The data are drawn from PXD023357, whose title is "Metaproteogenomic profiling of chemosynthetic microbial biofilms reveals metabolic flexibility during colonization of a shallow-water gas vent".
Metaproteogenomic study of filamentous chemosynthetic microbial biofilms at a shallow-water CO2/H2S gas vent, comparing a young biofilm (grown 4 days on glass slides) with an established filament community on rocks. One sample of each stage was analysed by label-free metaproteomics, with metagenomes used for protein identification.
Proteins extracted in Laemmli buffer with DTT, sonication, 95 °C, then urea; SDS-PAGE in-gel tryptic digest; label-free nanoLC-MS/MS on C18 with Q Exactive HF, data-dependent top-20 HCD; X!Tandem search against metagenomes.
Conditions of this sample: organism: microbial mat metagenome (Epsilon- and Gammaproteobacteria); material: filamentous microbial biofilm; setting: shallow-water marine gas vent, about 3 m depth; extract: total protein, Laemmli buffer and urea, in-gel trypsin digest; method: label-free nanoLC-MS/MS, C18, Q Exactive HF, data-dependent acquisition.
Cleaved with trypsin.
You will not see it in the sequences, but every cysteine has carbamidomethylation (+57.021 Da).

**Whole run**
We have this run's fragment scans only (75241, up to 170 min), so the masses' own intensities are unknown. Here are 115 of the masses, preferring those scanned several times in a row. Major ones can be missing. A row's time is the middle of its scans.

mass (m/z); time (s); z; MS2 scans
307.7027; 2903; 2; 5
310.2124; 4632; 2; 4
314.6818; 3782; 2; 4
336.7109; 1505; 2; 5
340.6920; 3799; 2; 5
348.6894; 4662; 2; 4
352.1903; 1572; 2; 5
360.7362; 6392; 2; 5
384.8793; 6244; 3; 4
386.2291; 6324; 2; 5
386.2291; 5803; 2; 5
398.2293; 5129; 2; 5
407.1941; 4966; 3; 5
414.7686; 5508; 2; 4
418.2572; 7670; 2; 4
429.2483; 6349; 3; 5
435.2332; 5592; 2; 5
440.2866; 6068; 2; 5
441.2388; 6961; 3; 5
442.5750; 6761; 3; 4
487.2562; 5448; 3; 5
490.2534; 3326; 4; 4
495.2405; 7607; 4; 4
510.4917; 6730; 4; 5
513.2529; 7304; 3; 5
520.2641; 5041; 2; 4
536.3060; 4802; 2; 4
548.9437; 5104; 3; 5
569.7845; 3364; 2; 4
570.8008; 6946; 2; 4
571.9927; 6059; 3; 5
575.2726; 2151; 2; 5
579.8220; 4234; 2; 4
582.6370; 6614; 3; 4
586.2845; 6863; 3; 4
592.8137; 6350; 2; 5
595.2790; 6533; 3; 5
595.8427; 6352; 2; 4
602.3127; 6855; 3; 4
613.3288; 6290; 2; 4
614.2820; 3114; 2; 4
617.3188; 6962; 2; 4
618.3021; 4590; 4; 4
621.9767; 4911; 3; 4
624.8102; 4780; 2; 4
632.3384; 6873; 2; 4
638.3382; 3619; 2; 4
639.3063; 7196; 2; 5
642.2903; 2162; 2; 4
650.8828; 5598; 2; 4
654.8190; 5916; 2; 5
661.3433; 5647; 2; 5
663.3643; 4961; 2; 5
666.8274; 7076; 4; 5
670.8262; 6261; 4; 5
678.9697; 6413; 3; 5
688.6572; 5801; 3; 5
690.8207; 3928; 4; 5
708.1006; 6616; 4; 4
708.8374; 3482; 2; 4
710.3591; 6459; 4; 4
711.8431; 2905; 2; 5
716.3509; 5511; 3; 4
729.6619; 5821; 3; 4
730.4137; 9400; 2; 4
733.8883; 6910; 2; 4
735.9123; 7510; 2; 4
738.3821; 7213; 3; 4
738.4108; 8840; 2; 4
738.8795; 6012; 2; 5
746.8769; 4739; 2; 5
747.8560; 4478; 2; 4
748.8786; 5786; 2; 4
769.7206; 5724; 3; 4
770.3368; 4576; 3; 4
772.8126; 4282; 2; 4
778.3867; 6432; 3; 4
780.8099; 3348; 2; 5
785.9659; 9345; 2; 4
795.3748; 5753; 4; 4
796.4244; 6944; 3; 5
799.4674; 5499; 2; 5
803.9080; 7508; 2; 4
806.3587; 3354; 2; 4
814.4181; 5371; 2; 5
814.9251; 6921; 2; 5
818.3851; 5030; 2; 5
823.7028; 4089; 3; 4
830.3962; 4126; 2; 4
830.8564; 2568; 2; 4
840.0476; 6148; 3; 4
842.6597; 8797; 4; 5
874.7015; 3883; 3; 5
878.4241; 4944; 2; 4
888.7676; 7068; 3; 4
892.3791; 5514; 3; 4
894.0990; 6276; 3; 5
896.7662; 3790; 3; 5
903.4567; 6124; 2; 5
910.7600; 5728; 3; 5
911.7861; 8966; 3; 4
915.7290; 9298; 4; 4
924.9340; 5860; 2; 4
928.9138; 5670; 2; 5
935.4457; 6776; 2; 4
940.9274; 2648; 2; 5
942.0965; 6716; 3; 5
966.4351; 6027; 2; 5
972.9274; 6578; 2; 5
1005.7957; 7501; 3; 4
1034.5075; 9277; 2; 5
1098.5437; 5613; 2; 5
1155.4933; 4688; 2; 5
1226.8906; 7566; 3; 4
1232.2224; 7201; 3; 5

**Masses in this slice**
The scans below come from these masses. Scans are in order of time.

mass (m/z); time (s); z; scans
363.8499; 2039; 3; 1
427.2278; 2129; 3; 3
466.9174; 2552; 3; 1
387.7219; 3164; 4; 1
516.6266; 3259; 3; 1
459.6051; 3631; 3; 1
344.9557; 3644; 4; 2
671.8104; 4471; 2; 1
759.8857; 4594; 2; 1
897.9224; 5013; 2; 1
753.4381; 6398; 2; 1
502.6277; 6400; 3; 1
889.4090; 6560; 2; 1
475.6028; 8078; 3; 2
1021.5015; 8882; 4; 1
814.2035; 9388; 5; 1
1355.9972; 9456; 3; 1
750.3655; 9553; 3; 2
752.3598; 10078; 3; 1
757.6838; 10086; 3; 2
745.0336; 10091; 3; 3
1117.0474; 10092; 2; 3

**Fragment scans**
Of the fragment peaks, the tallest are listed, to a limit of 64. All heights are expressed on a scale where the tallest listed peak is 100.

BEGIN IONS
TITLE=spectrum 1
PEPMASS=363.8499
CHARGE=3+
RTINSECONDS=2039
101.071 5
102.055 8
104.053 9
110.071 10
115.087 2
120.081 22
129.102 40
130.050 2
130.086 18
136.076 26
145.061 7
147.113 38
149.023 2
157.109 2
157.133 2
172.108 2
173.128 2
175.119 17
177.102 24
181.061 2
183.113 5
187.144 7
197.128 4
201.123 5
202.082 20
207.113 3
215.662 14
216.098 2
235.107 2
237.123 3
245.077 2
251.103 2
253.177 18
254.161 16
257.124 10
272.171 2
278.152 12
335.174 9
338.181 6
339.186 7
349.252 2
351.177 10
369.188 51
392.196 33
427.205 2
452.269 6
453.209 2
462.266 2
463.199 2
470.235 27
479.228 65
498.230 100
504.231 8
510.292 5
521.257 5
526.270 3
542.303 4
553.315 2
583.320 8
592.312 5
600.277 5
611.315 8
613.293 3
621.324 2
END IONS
Matches:
- RPDEISGGMK (confidence 99%)
Interpreted peaks:
m/z 102.055: Imm-E
m/z 104.053: Imm-M
m/z 129.102: y1-H2O
m/z 130.086: y1-NH3
m/z 145.061: internal SG
m/z 147.113: y1
m/z 173.128: internal IS-CO
m/z 183.113: internal IS-H2O
m/z 201.123: internal IS
m/z 202.082: internal SGG
m/z 245.077: internal DE
m/z 254.161: b2
m/z 278.152: y2
m/z 335.174: y3
m/z 351.177: b3-H2O
m/z 369.188: b3
m/z 392.196: y4
m/z 470.235: a4
m/z 479.228: y5
m/z 498.230: b4
m/z 583.320: a5
m/z 592.312: y6
m/z 611.315: b5

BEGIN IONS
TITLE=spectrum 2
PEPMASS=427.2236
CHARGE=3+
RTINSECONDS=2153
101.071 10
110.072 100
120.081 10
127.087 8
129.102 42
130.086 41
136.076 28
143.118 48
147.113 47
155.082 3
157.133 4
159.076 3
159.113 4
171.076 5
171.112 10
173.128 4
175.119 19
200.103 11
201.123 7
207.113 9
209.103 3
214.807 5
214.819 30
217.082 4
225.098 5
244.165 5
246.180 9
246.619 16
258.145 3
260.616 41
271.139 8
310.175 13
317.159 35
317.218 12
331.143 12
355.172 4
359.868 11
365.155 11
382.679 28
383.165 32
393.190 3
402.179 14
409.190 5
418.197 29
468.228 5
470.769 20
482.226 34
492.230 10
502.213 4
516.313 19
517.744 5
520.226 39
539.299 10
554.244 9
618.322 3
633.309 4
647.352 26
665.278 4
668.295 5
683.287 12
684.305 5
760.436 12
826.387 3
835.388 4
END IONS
Matches:
- HSSAHLMAQAVK (confidence 99%)
Interpreted peaks:
m/z 101.071: Imm-Q
m/z 110.072: Imm-H
m/z 129.102: y1-H2O
m/z 130.086: y1-NH3
m/z 143.118: internal AV-CO
m/z 147.113: y1
m/z 159.076: internal SA
m/z 159.113: y3^2
m/z 171.112: internal AV
m/z 200.103: internal AQ
m/z 209.103: internal AH
m/z 225.098: b2
m/z 246.180: y2
m/z 260.616: b5^2
m/z 271.139: internal AQA
m/z 317.159: b6^2
m/z 317.218: y3
m/z 331.143: internal MAQ
m/z 355.172: a4
m/z 365.155: b4-H2O
m/z 382.679: b7^2
m/z 383.165: b4
m/z 402.179: internal MAQA
m/z 409.190: b8-H2O^2
m/z 418.197: b8^2
m/z 482.226: b9^2
m/z 492.230: a5
m/z 502.213: b5-H2O
m/z 516.313: y5
m/z 517.744: b10^2
m/z 520.226: b5
m/z 633.309: b6
m/z 647.352: y6
m/z 760.436: y7
m/z 835.388: b8

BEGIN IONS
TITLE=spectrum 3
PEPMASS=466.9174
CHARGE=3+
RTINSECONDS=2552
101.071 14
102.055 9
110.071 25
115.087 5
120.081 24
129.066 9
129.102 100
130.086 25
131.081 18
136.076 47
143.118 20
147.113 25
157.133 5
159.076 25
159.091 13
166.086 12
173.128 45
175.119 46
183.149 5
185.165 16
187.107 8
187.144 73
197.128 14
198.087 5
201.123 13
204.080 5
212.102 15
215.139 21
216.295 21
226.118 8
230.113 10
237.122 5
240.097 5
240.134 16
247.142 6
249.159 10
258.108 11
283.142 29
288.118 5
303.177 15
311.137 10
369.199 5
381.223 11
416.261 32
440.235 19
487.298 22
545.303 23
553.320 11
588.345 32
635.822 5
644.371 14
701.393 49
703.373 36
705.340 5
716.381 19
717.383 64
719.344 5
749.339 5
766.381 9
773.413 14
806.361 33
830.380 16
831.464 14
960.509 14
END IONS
Matches:
- KYFEKDTALQR (confidence 99%)
Interpreted peaks:
m/z 101.071: Imm-Q
m/z 102.055: Imm-E
m/z 120.081: Imm-F
m/z 136.076: Imm-Y
m/z 175.119: y1
m/z 288.118: internal DTA
m/z 303.177: y2
m/z 416.261: y3
m/z 487.298: y4
m/z 588.345: y5
m/z 635.822: y10^2
m/z 703.373: y6
m/z 831.464: y7
m/z 960.509: y8

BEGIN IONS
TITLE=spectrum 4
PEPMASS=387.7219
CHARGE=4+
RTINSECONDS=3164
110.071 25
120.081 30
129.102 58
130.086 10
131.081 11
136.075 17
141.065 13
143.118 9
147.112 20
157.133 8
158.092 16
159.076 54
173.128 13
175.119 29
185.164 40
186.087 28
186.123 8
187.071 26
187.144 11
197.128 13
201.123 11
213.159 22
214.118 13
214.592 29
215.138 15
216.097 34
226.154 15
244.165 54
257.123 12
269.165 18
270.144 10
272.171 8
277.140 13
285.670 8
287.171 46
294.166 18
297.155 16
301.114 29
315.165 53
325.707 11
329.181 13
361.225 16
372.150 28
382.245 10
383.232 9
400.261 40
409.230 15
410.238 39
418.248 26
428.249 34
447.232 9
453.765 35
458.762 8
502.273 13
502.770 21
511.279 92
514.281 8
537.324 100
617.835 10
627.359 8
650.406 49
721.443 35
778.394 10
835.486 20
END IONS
Matches:
- VLTGGVDANALHRPK (confidence 99%)
Interpreted peaks:
m/z 110.071: Imm-H
m/z 129.102: y1-H2O
m/z 130.086: y1-NH3
m/z 131.081: internal TG-CO
m/z 141.065: internal TG-H2O
m/z 147.112: y1
m/z 158.092: internal AN-CO
m/z 159.076: internal TG
m/z 185.164: a2
m/z 186.087: internal AN
m/z 187.071: internal DA
m/z 187.144: internal LT-CO
m/z 197.128: internal LT-H2O
m/z 213.159: b2
m/z 214.118: internal GGV
m/z 215.138: internal LT
m/z 216.097: internal TGG
m/z 226.154: y2-H2O
m/z 244.165: y2
m/z 257.123: internal ANA
m/z 269.165: y4^2
m/z 294.166: internal HR
m/z 301.114: internal DAN
m/z 315.165: internal TGGV
m/z 325.707: y5^2
m/z 329.181: internal LTGG
m/z 361.225: y6^2
m/z 372.150: internal DANA
m/z 400.261: y3
m/z 410.238: b5-H2O
m/z 418.248: y7^2
m/z 428.249: b5
m/z 453.765: y8^2
m/z 502.273: y9-H2O^2
m/z 502.770: y9-NH3^2
m/z 511.279: y9^2
m/z 537.324: y4
m/z 617.835: y12^2
m/z 650.406: y5
m/z 721.443: y6
m/z 835.486: y7

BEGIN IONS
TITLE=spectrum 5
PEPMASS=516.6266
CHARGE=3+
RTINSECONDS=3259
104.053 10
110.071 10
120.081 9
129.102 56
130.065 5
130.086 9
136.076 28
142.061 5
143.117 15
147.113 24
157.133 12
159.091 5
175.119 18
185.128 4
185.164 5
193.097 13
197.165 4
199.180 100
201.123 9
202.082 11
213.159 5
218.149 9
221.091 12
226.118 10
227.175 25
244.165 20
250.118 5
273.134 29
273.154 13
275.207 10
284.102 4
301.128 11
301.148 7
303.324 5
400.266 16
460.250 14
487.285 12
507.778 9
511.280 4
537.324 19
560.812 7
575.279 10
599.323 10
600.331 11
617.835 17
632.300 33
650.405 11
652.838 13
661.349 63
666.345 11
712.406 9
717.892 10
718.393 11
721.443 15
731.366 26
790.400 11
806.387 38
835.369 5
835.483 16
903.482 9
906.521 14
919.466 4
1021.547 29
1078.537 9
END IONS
Same neutral mass as scan 4, at another charge, but 2 min later. Recurring here: that scan's y2, y3, y4, y5, y6, y7, y9^2 and y12^2.
Matches:
- VLTGGVDANALHRPK (confidence 99%)
Interpreted peaks:
m/z 110.071: Imm-H
m/z 129.102: y1-H2O
m/z 130.086: y1-NH3
m/z 147.113: y1
m/z 185.164: a2
m/z 213.159: b2
m/z 244.165: y2
m/z 400.266: y3
m/z 511.280: y9^2
m/z 537.324: y4
m/z 560.812: y10^2
m/z 617.835: y12^2
m/z 650.405: y5
m/z 721.443: y6
m/z 835.483: y7
m/z 906.521: y8
m/z 1021.547: y9

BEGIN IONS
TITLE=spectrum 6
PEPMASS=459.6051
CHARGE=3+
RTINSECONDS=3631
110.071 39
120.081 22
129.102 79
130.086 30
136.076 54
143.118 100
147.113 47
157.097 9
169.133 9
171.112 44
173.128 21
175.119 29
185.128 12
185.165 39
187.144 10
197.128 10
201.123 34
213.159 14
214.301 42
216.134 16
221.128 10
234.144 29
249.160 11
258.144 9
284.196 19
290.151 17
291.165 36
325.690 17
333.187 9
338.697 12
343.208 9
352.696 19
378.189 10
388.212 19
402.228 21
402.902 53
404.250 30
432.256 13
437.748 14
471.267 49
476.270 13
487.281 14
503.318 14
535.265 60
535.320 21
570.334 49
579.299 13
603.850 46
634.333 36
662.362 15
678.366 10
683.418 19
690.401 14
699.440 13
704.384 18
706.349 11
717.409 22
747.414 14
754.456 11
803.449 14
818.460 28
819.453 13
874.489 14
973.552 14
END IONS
Matches:
- GIHDRVPVVLGSK (confidence 99%)
Interpreted peaks:
m/z 110.071: Imm-H
m/z 129.102: y1-H2O
m/z 130.086: y1-NH3
m/z 143.118: a2
m/z 147.113: y1
m/z 171.112: b2
m/z 216.134: y2-H2O
m/z 234.144: y2
m/z 258.144: internal LGS
m/z 290.151: b5^2
m/z 291.165: y3
m/z 388.212: b7^2
m/z 402.902: y11^3
m/z 404.250: y4
m/z 437.748: b8^2
m/z 487.281: b9^2
m/z 503.318: y5
m/z 535.320: y10^2
m/z 579.299: b5
m/z 603.850: y11^2
m/z 678.366: b6
m/z 699.440: y7
m/z 874.489: b8
m/z 973.552: b9

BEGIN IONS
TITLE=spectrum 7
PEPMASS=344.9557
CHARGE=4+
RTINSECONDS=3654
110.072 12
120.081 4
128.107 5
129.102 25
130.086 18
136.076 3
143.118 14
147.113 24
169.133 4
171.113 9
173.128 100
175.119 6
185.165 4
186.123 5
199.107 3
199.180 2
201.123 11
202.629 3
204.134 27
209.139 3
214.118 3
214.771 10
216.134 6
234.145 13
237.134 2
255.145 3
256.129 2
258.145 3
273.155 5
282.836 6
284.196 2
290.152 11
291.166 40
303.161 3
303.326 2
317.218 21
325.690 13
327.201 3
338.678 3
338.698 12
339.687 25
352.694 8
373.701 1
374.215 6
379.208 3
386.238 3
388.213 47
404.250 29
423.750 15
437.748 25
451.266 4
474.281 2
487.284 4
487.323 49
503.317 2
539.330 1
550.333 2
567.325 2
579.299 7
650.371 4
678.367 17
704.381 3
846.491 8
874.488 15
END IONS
Same neutral mass as scan 6, in a different charge state and at about the same time. Recurring here: scan 6's b8, b8^2, b9^2, y1, y2, y3, y4 and y5.
Matches:
- GIHDRVPVVLGSK (confidence 99%)
Interpreted peaks:
m/z 110.072: Imm-H
m/z 129.102: y1-H2O
m/z 130.086: y1-NH3
m/z 143.118: a2
m/z 147.113: y1
m/z 171.113: b2
m/z 202.629: y4^2
m/z 216.134: y2-H2O
m/z 234.145: y2
m/z 258.145: internal LGS
m/z 273.155: y3-H2O
m/z 290.152: b5^2
m/z 291.166: y3
m/z 339.687: b6^2
m/z 379.208: b7-H2O^2
m/z 386.238: y4-H2O
m/z 388.213: b7^2
m/z 404.250: y4
m/z 437.748: b8^2
m/z 487.284: b9^2
m/z 503.317: y5
m/z 579.299: b5
m/z 650.371: a6
m/z 678.367: b6
m/z 846.491: a8
m/z 874.488: b8

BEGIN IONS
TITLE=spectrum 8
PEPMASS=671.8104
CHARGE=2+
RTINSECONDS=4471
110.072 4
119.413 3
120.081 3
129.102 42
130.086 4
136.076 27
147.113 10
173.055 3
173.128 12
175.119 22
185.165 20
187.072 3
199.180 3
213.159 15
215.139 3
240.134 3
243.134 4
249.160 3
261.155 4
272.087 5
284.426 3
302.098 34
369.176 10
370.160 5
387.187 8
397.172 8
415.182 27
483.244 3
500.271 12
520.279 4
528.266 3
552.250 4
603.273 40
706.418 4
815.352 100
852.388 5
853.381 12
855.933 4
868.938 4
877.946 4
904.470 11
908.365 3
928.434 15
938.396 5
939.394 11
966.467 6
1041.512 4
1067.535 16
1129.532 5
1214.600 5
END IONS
Matches:
- N[Deamidated]GELLPDSPEDR (confidence 98%)
Interpreted peaks:
m/z 173.055: b2
m/z 175.119: y1
m/z 187.072: internal GE
m/z 215.139: internal EL-CO
m/z 243.134: internal EL
m/z 302.098: b3
m/z 387.187: a4
m/z 397.172: b4-H2O
m/z 415.182: b4
m/z 500.271: a5
m/z 528.266: b5
m/z 603.273: y5
m/z 815.352: y7
m/z 928.434: y8
m/z 1041.512: y9

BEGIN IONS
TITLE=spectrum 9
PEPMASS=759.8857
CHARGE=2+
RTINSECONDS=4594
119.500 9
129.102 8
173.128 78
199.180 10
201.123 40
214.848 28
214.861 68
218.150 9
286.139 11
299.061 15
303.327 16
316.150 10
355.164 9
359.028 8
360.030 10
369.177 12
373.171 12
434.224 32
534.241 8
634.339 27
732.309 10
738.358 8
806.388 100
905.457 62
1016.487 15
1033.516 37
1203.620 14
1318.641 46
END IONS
Matches:
- TVDGLQVGDTVTDAK (confidence 99%)
Interpreted peaks:
m/z 129.102: y1-H2O
m/z 173.128: a2
m/z 201.123: b2
m/z 218.150: y2
m/z 286.139: internal DGL
m/z 316.150: b3
m/z 355.164: b4-H2O
m/z 373.171: b4
m/z 434.224: y4
m/z 634.339: y6
m/z 806.388: y8
m/z 905.457: y9
m/z 1016.487: y10-NH3
m/z 1033.516: y10
m/z 1203.620: y12
m/z 1318.641: y13

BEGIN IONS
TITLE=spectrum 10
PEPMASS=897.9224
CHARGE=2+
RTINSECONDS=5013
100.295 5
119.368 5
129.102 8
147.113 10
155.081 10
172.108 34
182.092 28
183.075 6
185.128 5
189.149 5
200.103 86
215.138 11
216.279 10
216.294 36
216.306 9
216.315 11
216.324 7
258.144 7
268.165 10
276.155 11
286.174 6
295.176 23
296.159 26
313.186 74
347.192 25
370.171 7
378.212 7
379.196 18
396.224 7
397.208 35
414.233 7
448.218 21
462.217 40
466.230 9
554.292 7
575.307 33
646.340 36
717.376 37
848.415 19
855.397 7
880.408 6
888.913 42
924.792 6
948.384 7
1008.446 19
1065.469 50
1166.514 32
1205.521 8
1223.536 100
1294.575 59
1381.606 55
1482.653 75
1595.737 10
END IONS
Matches:
- QAITSAGTGCMAALDAEK (confidence 99%)
Interpreted peaks:
m/z 129.102: y1-H2O
m/z 147.113: y1
m/z 172.108: a2
m/z 182.092: b2-H2O
m/z 183.075: b2-NH3
m/z 185.128: internal AI
m/z 200.103: b2
m/z 215.138: internal IT
m/z 258.144: y2-H2O
m/z 268.165: internal AIT-H2O
m/z 276.155: y2
m/z 286.174: internal AIT
m/z 295.176: b3-H2O
m/z 296.159: b3-NH3
m/z 313.186: b3
m/z 347.192: y3
m/z 396.224: b4-H2O
m/z 397.208: b4-NH3
m/z 414.233: b4
m/z 462.217: y4
m/z 554.292: b6-H2O
m/z 575.307: y5
m/z 646.340: y6
m/z 717.376: y7
m/z 848.415: y8
m/z 888.913: p-H2O^2
m/z 1008.446: y9
m/z 1065.469: y10
m/z 1166.514: y11
m/z 1205.521: y12-H2O
m/z 1223.536: y12
m/z 1294.575: y13
m/z 1381.606: y14
m/z 1482.653: y15
m/z 1595.737: y16

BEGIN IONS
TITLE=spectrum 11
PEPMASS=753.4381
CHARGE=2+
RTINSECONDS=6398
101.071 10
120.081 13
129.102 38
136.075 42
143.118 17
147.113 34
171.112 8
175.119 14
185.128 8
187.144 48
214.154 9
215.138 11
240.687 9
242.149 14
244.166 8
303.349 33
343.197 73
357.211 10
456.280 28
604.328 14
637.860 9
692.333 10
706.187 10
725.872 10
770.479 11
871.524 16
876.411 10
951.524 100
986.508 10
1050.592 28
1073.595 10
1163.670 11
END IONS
Matches:
- TIQIVPHITNEIK (confidence 99%)
Interpreted peaks:
m/z 101.071: Imm-Q
m/z 129.102: y1-H2O
m/z 147.113: y1
m/z 187.144: a2
m/z 214.154: internal IQ-CO
m/z 215.138: b2
m/z 242.149: internal IQ
m/z 343.197: b3
m/z 456.280: b4
m/z 604.328: y5
m/z 637.860: y11-NH3^2
m/z 692.333: internal PHITNE
m/z 951.524: y8
m/z 1050.592: y9
m/z 1163.670: y10

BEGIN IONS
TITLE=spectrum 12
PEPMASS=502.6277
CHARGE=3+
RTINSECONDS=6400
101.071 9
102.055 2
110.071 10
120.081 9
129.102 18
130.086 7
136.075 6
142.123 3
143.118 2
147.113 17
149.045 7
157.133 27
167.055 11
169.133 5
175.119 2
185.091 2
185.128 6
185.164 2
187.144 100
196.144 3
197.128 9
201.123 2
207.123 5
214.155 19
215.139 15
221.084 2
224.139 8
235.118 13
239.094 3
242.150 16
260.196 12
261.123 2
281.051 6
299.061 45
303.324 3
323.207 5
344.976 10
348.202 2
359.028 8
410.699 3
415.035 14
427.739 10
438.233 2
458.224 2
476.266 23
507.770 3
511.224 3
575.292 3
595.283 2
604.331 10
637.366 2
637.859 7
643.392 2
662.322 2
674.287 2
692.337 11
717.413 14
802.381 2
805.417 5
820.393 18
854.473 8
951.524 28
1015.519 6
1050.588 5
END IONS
The same neutral mass as scan 11, in a different charge state and at about the same time. Recurring here: that scan's b2, y1, y5, y8 and y9.
Matches:
- TIQIVPHITNEIK (confidence 99%)
Interpreted peaks:
m/z 101.071: Imm-Q
m/z 102.055: Imm-E
m/z 110.071: Imm-H
m/z 129.102: y1-H2O
m/z 130.086: y1-NH3
m/z 147.113: y1
m/z 187.144: a2
m/z 197.128: b2-H2O
m/z 207.123: internal PH-CO
m/z 214.155: internal IQ-CO
m/z 215.139: b2
m/z 235.118: internal PH
m/z 242.150: internal IQ
m/z 260.196: y2
m/z 348.202: internal PHI
m/z 427.739: y7^2
m/z 458.224: internal ITNE
m/z 476.266: y8^2
m/z 604.331: y5
m/z 637.366: y11-H2O^2
m/z 637.859: y11-NH3^2
m/z 692.337: internal PHITNE
m/z 717.413: y6
m/z 854.473: y7
m/z 951.524: y8
m/z 1050.588: y9

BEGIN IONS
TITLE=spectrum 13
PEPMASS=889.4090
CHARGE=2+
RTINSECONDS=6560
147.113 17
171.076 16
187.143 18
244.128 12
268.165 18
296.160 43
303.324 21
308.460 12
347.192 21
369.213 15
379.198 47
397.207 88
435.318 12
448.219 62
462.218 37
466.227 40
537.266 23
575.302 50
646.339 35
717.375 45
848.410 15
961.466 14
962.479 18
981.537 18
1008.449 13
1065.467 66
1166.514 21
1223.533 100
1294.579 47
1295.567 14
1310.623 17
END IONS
Relative to scan 10, this peptide measures about 17.03 Da lighter. Shared peaks include scan 10's y6, y7, y8, y9, y10, y11, y12 and y13. Shifted by that mass: scan 10's b3 to 296.160, b4 to 397.207.
Matches:
- [Gln->pyro-Glu]-QAITSAGTGCMAALDAEK (confidence 99%)
Interpreted peaks:
m/z 147.113: y1
m/z 268.165: a3
m/z 296.160: b3
m/z 347.192: y3
m/z 369.213: a4
m/z 379.198: b4-H2O
m/z 397.207: b4
m/z 462.218: y4
m/z 466.227: b5-H2O
m/z 537.266: b6-H2O
m/z 575.302: y5
m/z 646.339: y6
m/z 717.375: y7
m/z 848.410: y8
m/z 1008.449: y9
m/z 1065.467: y10
m/z 1166.514: y11
m/z 1223.533: y12
m/z 1294.579: y13

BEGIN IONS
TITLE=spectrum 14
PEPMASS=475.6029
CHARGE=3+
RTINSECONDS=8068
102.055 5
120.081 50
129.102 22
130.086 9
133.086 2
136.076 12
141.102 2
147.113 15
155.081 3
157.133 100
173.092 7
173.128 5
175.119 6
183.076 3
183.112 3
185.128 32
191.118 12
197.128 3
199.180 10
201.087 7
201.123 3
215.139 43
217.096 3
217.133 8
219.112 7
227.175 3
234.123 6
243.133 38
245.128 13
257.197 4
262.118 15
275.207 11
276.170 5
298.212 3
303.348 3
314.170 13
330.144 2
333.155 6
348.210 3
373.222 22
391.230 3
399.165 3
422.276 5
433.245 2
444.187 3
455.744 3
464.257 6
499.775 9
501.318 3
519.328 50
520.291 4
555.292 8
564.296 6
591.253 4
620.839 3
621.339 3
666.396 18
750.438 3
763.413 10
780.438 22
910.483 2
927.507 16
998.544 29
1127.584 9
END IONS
Matches:
- ALLEAFNFPFKK (confidence 99%)
Interpreted peaks:
m/z 102.055: Imm-E
m/z 120.081: Imm-F
m/z 129.102: y1-H2O
m/z 130.086: y1-NH3
m/z 147.113: y1
m/z 157.133: a2
m/z 173.092: internal EA-CO
m/z 183.076: internal EA-H2O
m/z 185.128: b2
m/z 191.118: internal AF-CO
m/z 199.180: internal LL-CO
m/z 201.087: internal EA
m/z 215.139: internal LE-CO
m/z 217.133: internal FP-CO
m/z 219.112: internal AF
m/z 227.175: internal LL
m/z 234.123: internal FN-CO
m/z 243.133: internal LE
m/z 245.128: internal FP
m/z 257.197: y2-H2O
m/z 262.118: internal FN
m/z 275.207: y2
m/z 276.170: internal FK
m/z 298.212: b3
m/z 314.170: internal LEA
m/z 333.155: internal AFN
m/z 373.222: internal PFK
m/z 422.276: y3
m/z 455.744: y7-NH3^2
m/z 464.257: y7^2
m/z 499.775: y8^2
m/z 501.318: y4-H2O
m/z 519.328: y4
m/z 520.291: internal FPFK
m/z 555.292: y9-H2O^2
m/z 564.296: y9^2
m/z 620.839: y10^2
m/z 621.339: y10^2 isotope
m/z 666.396: y5
m/z 763.413: y6-NH3
m/z 780.438: y6
m/z 910.483: y7-NH3
m/z 927.507: y7
m/z 998.544: y8
m/z 1127.584: y9

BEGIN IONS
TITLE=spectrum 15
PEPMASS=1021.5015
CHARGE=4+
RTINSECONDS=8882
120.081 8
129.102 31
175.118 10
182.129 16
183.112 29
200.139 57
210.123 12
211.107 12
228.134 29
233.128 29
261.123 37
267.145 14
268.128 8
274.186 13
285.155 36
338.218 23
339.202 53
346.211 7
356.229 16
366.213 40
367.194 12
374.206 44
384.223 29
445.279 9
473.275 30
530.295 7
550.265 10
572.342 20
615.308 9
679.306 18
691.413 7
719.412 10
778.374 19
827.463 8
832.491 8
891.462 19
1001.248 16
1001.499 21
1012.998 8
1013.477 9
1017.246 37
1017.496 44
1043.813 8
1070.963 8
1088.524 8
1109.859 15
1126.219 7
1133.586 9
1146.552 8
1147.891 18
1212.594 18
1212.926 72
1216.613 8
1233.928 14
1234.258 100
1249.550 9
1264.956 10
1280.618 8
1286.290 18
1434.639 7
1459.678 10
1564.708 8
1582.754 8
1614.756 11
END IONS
Matches:
- QVGVPYIVVFLNKEDQLDDEDKEEM[Oxidation]LELVEM[Oxidation]EVR (confidence 90%)
Interpreted peaks:
m/z 120.081: Imm-F
m/z 175.118: y1
m/z 200.139: a2
m/z 210.123: b2-H2O
m/z 211.107: b2-NH3
m/z 228.134: b2
m/z 267.145: b3-H2O
m/z 268.128: b3-NH3
m/z 274.186: y2
m/z 285.155: b3
m/z 346.211: internal VVF
m/z 356.229: a4
m/z 366.213: b4-H2O
m/z 367.194: b4-NH3
m/z 374.206: internal PYI
m/z 384.223: b4
m/z 473.275: internal VPYI
m/z 550.265: y4
m/z 572.342: internal PYIVV
m/z 615.308: y5-CH4SO
m/z 679.306: y5
m/z 719.412: internal PYIVVF
m/z 778.374: y6
m/z 827.463: y7-CH4SO
m/z 891.462: y7
m/z 1017.246: p-NH3^4
m/z 1017.496: p-NH3^4 isotope
m/z 1070.963: y17^2
m/z 1133.586: y9
m/z 1233.928: y30^3
m/z 1280.618: y10
m/z 1434.639: y23^2
m/z 1564.708: y25^2

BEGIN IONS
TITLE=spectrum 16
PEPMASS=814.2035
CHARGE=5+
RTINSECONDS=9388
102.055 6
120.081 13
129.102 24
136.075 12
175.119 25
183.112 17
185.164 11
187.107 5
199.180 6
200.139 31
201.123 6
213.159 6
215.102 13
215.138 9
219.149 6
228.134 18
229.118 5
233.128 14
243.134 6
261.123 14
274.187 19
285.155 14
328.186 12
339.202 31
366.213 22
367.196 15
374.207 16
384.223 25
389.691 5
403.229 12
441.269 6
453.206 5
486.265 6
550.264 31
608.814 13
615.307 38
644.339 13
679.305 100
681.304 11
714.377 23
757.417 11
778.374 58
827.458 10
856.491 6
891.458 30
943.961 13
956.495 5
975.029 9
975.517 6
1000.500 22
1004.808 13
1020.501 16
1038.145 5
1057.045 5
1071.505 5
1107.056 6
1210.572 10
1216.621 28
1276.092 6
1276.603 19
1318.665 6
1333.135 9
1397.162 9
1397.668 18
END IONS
Against scan 15, the neutral mass is about 16.00 Da lighter. The peaks in common include that scan's b3, b4, y1, y2, y4, y5, y6 and y7.
Matches:
- QVGVPYIVVFLNKEDQLDDEDKEEMLELVEM[Oxidation]EVR (confidence 90%)
Interpreted peaks:
m/z 102.055: Imm-E
m/z 120.081: Imm-F
m/z 136.075: Imm-Y
m/z 175.119: y1
m/z 185.164: internal IV-CO
m/z 200.139: a2
m/z 201.123: internal LD-CO
m/z 213.159: internal IV
m/z 215.138: internal LE-CO
m/z 228.134: b2
m/z 229.118: internal LD
m/z 233.128: internal PY-CO
m/z 243.134: internal LE
m/z 261.123: internal PY
m/z 274.187: y2
m/z 285.155: b3
m/z 366.213: b4-H2O
m/z 367.196: b4-NH3
m/z 374.207: internal PYI
m/z 384.223: b4
m/z 389.691: y6^2
m/z 403.229: y3
m/z 486.265: y4-CH4SO
m/z 550.264: y4
m/z 615.307: y5-CH4SO
m/z 644.339: b6
m/z 679.305: y5
m/z 714.377: y6-CH4SO
m/z 757.417: b7
m/z 778.374: y6
m/z 827.458: y7-CH4SO
m/z 856.491: b8
m/z 891.458: y7
m/z 1020.501: y8
m/z 1038.145: y25^3

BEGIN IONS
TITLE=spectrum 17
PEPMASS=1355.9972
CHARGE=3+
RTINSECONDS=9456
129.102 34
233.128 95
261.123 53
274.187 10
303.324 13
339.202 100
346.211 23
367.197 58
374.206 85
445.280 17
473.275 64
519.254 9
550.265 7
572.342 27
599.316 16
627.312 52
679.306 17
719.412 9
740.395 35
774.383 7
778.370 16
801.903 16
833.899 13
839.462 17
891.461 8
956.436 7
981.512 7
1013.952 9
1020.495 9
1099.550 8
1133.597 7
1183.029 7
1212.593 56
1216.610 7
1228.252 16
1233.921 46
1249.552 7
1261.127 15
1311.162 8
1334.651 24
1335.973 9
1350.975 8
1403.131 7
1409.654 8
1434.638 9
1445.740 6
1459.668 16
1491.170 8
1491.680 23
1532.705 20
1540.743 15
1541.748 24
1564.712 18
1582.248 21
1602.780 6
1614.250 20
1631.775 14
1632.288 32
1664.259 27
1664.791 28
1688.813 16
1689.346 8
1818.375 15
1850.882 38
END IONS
Against scan 16, this peptide measures about 1.01 Da lighter. The peaks in common include that scan's y2, y4, y5, y6, y7 and y8.
Matches:
- [Gln->pyro-Glu]-QVGVPYIVVFLNKEDQLDDEDKEEM[Oxidation]LELVEM[Oxidation]EVR (confidence 90%)
Interpreted peaks:
m/z 274.187: y2
m/z 339.202: a4
m/z 346.211: internal VVF
m/z 367.197: b4
m/z 374.206: internal PYI
m/z 473.275: internal VPYI
m/z 550.265: y4
m/z 572.342: internal PYIVV
m/z 599.316: a6
m/z 627.312: b6
m/z 679.306: y5
m/z 719.412: internal PYIVVF
m/z 740.395: b7
m/z 778.370: y6
m/z 801.903: y13-CH4SO^2
m/z 833.899: y13^2
m/z 839.462: b8
m/z 891.461: y7
m/z 1020.495: y8
m/z 1133.597: y9
m/z 1183.029: y19-NH3^2
m/z 1334.651: p-CH4SO^3
m/z 1409.654: y11
m/z 1434.638: y23^2
m/z 1491.170: y24^2
m/z 1491.680: y24^2 isotope
m/z 1532.705: y25-CH4SO^2
m/z 1564.712: y25^2
m/z 1582.248: y26-CH4SO^2
m/z 1614.250: y26^2

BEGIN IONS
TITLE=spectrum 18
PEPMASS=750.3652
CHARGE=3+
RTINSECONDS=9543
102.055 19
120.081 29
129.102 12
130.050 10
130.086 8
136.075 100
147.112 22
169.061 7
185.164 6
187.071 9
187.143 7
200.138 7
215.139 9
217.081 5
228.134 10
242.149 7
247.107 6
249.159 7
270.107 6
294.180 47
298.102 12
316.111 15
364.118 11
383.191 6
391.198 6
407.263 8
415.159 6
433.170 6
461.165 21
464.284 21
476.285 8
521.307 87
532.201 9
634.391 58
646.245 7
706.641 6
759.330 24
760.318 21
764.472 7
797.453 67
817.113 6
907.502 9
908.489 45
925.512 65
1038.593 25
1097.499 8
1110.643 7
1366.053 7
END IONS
Matches:
- EGEYANLSEM[Oxidation]ALQYLGGIFK (confidence 99%)
Interpreted peaks:
m/z 102.055: a1
m/z 120.081: Imm-F
m/z 129.102: y1-H2O
m/z 130.086: y1-NH3
m/z 136.075: Imm-Y
m/z 147.112: y1
m/z 169.061: b2-H2O
m/z 187.071: b2
m/z 200.138: internal NL-CO
m/z 217.081: internal SE
m/z 228.134: internal NL
m/z 242.149: internal LQ
m/z 294.180: y2
m/z 298.102: b3-H2O
m/z 316.111: b3
m/z 364.118: internal SEM[Oxidation]
m/z 391.198: internal YLGG
m/z 407.263: y3
m/z 461.165: b4-H2O
m/z 464.284: y4
m/z 521.307: y5
m/z 532.201: b5-H2O
m/z 634.391: y6
m/z 646.245: b6-H2O
m/z 759.330: b7-H2O
m/z 760.318: b7-NH3
m/z 797.453: y7
m/z 908.489: y8-NH3
m/z 925.512: y8
m/z 1038.593: y9

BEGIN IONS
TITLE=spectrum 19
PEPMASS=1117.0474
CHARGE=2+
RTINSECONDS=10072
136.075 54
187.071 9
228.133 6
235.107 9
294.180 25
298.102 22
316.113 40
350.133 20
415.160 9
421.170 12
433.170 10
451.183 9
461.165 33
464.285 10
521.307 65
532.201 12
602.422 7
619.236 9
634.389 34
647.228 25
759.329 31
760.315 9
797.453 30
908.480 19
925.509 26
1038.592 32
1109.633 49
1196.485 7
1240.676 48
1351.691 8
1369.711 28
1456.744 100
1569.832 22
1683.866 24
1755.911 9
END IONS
Compared with scan 18, this peptide measures about 15.99 Da lighter. Shared peaks include scan 18's b3, y2, y4, y5, y6, y7, y8 and y9.
Matches:
- EGEYANLSEMALQYLGGIFK (confidence 99%)
Interpreted peaks:
m/z 136.075: Imm-Y
m/z 187.071: b2
m/z 228.133: internal NL
m/z 235.107: internal YA
m/z 294.180: y2
m/z 298.102: b3-H2O
m/z 316.113: b3
m/z 350.133: internal GEY
m/z 421.170: internal GEYA
m/z 461.165: b4-H2O
m/z 464.285: y4
m/z 521.307: y5
m/z 532.201: b5-H2O
m/z 634.389: y6
m/z 647.228: b6-NH3
m/z 759.329: b7-H2O
m/z 760.315: b7-NH3
m/z 797.453: y7
m/z 908.480: y8-NH3
m/z 925.509: y8
m/z 1038.592: y9
m/z 1109.633: y10
m/z 1240.676: y11
m/z 1351.691: y12-H2O
m/z 1369.711: y12
m/z 1456.744: y13
m/z 1569.832: y14
m/z 1683.866: y15

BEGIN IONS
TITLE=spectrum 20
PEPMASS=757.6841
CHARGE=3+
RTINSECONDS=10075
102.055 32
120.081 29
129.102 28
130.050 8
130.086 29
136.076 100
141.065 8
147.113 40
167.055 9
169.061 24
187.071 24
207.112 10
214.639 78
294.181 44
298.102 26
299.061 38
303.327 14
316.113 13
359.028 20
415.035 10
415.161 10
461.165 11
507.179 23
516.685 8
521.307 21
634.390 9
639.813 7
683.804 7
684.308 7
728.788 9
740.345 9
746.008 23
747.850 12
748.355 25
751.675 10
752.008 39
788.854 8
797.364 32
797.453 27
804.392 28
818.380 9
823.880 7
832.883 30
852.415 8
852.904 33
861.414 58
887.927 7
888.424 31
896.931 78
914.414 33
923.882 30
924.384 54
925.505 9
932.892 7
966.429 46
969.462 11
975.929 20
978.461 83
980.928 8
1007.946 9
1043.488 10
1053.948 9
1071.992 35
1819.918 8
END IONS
Relative to scan 19, the neutral mass is about 37.95 Da heavier. Shared peaks include scan 19's b2, b3, y2, y5, y6, y7 and y8.
Matches:
- EGEYANLSEMALQYLGGIFK + a potassium ion in place of a proton (+37.956 Da) (site open) (confidence 90%)
Interpreted peaks:
m/z 102.055: a1
m/z 120.081: Imm-F
m/z 129.102: y1-H2O
m/z 130.086: y1-NH3
m/z 136.076: Imm-Y
m/z 147.113: y1
m/z 169.061: b2-H2O
m/z 187.071: b2
m/z 294.181: y2
m/z 298.102: b3-H2O
m/z 316.113: b3
m/z 461.165: b4-H2O
m/z 521.307: y5
m/z 634.390: y6
m/z 747.850: y13^2
m/z 751.675: p-H2O^3
m/z 752.008: p-NH3^3
m/z 797.453: y7
m/z 804.392: y14^2
m/z 852.415: y15-H2O^2
m/z 852.904: y15-NH3^2
m/z 861.414: y15^2
m/z 887.927: y16-H2O^2
m/z 888.424: y16-NH3^2
m/z 896.931: y16^2
m/z 925.505: y8
m/z 969.462: y17-H2O^2
m/z 978.461: y17^2

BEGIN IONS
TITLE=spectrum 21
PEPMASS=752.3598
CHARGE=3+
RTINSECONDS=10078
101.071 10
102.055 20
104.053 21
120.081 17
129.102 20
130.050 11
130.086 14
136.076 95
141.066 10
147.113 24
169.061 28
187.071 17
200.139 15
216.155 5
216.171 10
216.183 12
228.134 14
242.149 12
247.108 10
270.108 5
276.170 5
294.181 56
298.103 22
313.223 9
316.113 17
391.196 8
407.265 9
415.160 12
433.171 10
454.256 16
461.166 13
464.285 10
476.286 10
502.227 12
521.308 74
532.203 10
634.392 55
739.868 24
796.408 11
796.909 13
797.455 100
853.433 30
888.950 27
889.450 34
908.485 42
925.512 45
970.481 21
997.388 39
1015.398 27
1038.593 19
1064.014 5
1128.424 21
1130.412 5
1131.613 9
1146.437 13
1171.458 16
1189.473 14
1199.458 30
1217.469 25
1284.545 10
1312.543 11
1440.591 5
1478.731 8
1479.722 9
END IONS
Relative to scan 19, the neutral mass is about 21.98 Da heavier. The peaks in common include scan 19's b3, y2, y4, y5, y6, y7, y8 and y9. Moved by the same mass: that scan's y13 to 1478.731.
Matches:
- EGEYANLSEMALQYLGGIFK plus a sodium ion in place of a proton (+21.982 Da), site not determined (confidence 90%)
Interpreted peaks:
m/z 101.071: Imm-Q
m/z 102.055: a1
m/z 104.053: Imm-M
m/z 120.081: Imm-F
m/z 129.102: y1-H2O
m/z 130.086: y1-NH3
m/z 136.076: Imm-Y
m/z 147.113: y1
m/z 169.061: b2-H2O
m/z 187.071: b2
m/z 200.139: internal NL-CO
m/z 228.134: internal NL
m/z 242.149: internal LQ
m/z 276.170: y2-H2O
m/z 294.181: y2
m/z 298.103: b3-H2O
m/z 316.113: b3
m/z 391.196: internal YLGG
m/z 407.265: y3
m/z 461.166: b4-H2O
m/z 464.285: y4
m/z 521.308: y5
m/z 532.203: b5-H2O
m/z 634.392: y6
m/z 739.868: y13^2
m/z 796.408: y14^2
m/z 796.909: y14^2 isotope
m/z 797.455: y7
m/z 853.433: y15^2
m/z 888.950: y16^2
m/z 889.450: y16^2 isotope
m/z 908.485: y8-NH3
m/z 925.512: y8
m/z 970.481: y17^2
m/z 997.388: b9-H2O
m/z 1015.398: b9
m/z 1038.593: y9
m/z 1128.424: b10-H2O
m/z 1146.437: b10
m/z 1189.473: a11
m/z 1199.458: b11-H2O
m/z 1217.469: b11
m/z 1312.543: b12-H2O
m/z 1478.731: y13

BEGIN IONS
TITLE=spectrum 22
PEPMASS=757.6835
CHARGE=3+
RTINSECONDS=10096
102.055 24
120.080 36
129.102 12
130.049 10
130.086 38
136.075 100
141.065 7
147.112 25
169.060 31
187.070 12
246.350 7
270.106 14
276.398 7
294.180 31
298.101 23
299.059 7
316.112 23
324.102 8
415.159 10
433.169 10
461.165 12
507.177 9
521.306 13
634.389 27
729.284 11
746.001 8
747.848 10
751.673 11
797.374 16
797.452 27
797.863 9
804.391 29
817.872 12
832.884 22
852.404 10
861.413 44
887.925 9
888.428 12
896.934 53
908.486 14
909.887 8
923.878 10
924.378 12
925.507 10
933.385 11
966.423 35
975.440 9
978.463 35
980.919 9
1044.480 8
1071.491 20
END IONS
Compared with scan 19, the neutral mass is about 37.95 Da heavier. Shared peaks include scan 19's b2, b3, y2, y5, y6, y7 and y8.
Matches:
- EGEYANLSEMALQYLGGIFK and a calcium ion in place of two protons (+37.947 Da), position not fixed by the fragments (confidence 90%)
Interpreted peaks:
m/z 102.055: a1
m/z 120.080: Imm-F
m/z 129.102: y1-H2O
m/z 130.086: y1-NH3
m/z 136.075: Imm-Y
m/z 147.112: y1
m/z 169.060: b2-H2O
m/z 187.070: b2
m/z 294.180: y2
m/z 298.101: b3-H2O
m/z 316.112: b3
m/z 461.165: b4-H2O
m/z 521.306: y5
m/z 634.389: y6
m/z 747.848: y13^2
m/z 751.673: p-H2O^3
m/z 797.452: y7
m/z 804.391: y14^2
m/z 852.404: y15-H2O^2
m/z 861.413: y15^2
m/z 887.925: y16-H2O^2
m/z 888.428: y16-H2O^2 isotope
m/z 896.934: y16^2
m/z 908.486: y8-NH3
m/z 925.507: y8
m/z 978.463: y17^2
m/z 1071.491: y19^2

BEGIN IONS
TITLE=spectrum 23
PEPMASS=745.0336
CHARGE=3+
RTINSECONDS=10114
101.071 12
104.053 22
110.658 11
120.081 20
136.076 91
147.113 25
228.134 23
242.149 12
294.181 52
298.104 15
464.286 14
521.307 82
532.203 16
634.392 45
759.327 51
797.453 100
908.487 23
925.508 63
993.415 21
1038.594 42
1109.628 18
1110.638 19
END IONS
Same neutral mass as scan 19, at another charge. Recurring here: scan 19's y2, y4, y5, y6, y7, y8, y9 and y10.
Matches:
- EGEYANLSEMALQYLGGIFK (confidence 99%)
Interpreted peaks:
m/z 101.071: Imm-Q
m/z 104.053: Imm-M
m/z 120.081: Imm-F
m/z 136.076: Imm-Y
m/z 147.113: y1
m/z 228.134: internal NL
m/z 242.149: internal LQ
m/z 294.181: y2
m/z 298.104: b3-H2O
m/z 464.286: y4
m/z 521.307: y5
m/z 532.203: b5-H2O
m/z 634.392: y6
m/z 759.327: b7-H2O
m/z 797.453: y7
m/z 908.487: y8-NH3
m/z 925.508: y8
m/z 993.415: b9
m/z 1038.594: y9
m/z 1109.628: y10
m/z 1110.638: y10 isotope

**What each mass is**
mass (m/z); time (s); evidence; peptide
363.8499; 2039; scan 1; RPDEISGGMK
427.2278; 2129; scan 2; HSSAHLMAQAVK
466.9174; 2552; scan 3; KYFEKDTALQR
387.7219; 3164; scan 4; VLTGGVDANALHRPK
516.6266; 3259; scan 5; VLTGGVDANALHRPK
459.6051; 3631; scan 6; GIHDRVPVVLGSK
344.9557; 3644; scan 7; GIHDRVPVVLGSK
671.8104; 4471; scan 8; N[Deamidated]GELLPDSPEDR
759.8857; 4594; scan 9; TVDGLQVGDTVTDAK
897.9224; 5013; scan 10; QAITSAGTGCMAALDAEK
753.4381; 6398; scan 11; TIQIVPHITNEIK
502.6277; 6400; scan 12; TIQIVPHITNEIK
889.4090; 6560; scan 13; [Gln->pyro-Glu]-QAITSAGTGCMAALDAEK
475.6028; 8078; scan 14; ALLEAFNFPFKK
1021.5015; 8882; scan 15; QVGVPYIVVFLNKEDQLDDEDKEEM[Oxidation]LELVEM[Oxidation]EVR
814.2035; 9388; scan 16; QVGVPYIVVFLNKEDQLDDEDKEEMLELVEM[Oxidation]EVR
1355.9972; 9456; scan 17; [Gln->pyro-Glu]-QVGVPYIVVFLNKEDQLDDEDKEEM[Oxidation]LELVEM[Oxidation]EVR
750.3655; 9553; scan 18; EGEYANLSEM[Oxidation]ALQYLGGIFK
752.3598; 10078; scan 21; EGEYANLSEMALQYLGGIFK + a sodium ion in place of a proton (+21.982 Da) (site open)
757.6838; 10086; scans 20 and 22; EGEYANLSEMALQYLGGIFK and a calcium ion in place of two protons (+37.947 Da), position not fixed by the fragments
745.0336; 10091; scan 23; EGEYANLSEMALQYLGGIFK
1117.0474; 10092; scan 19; EGEYANLSEMALQYLGGIFK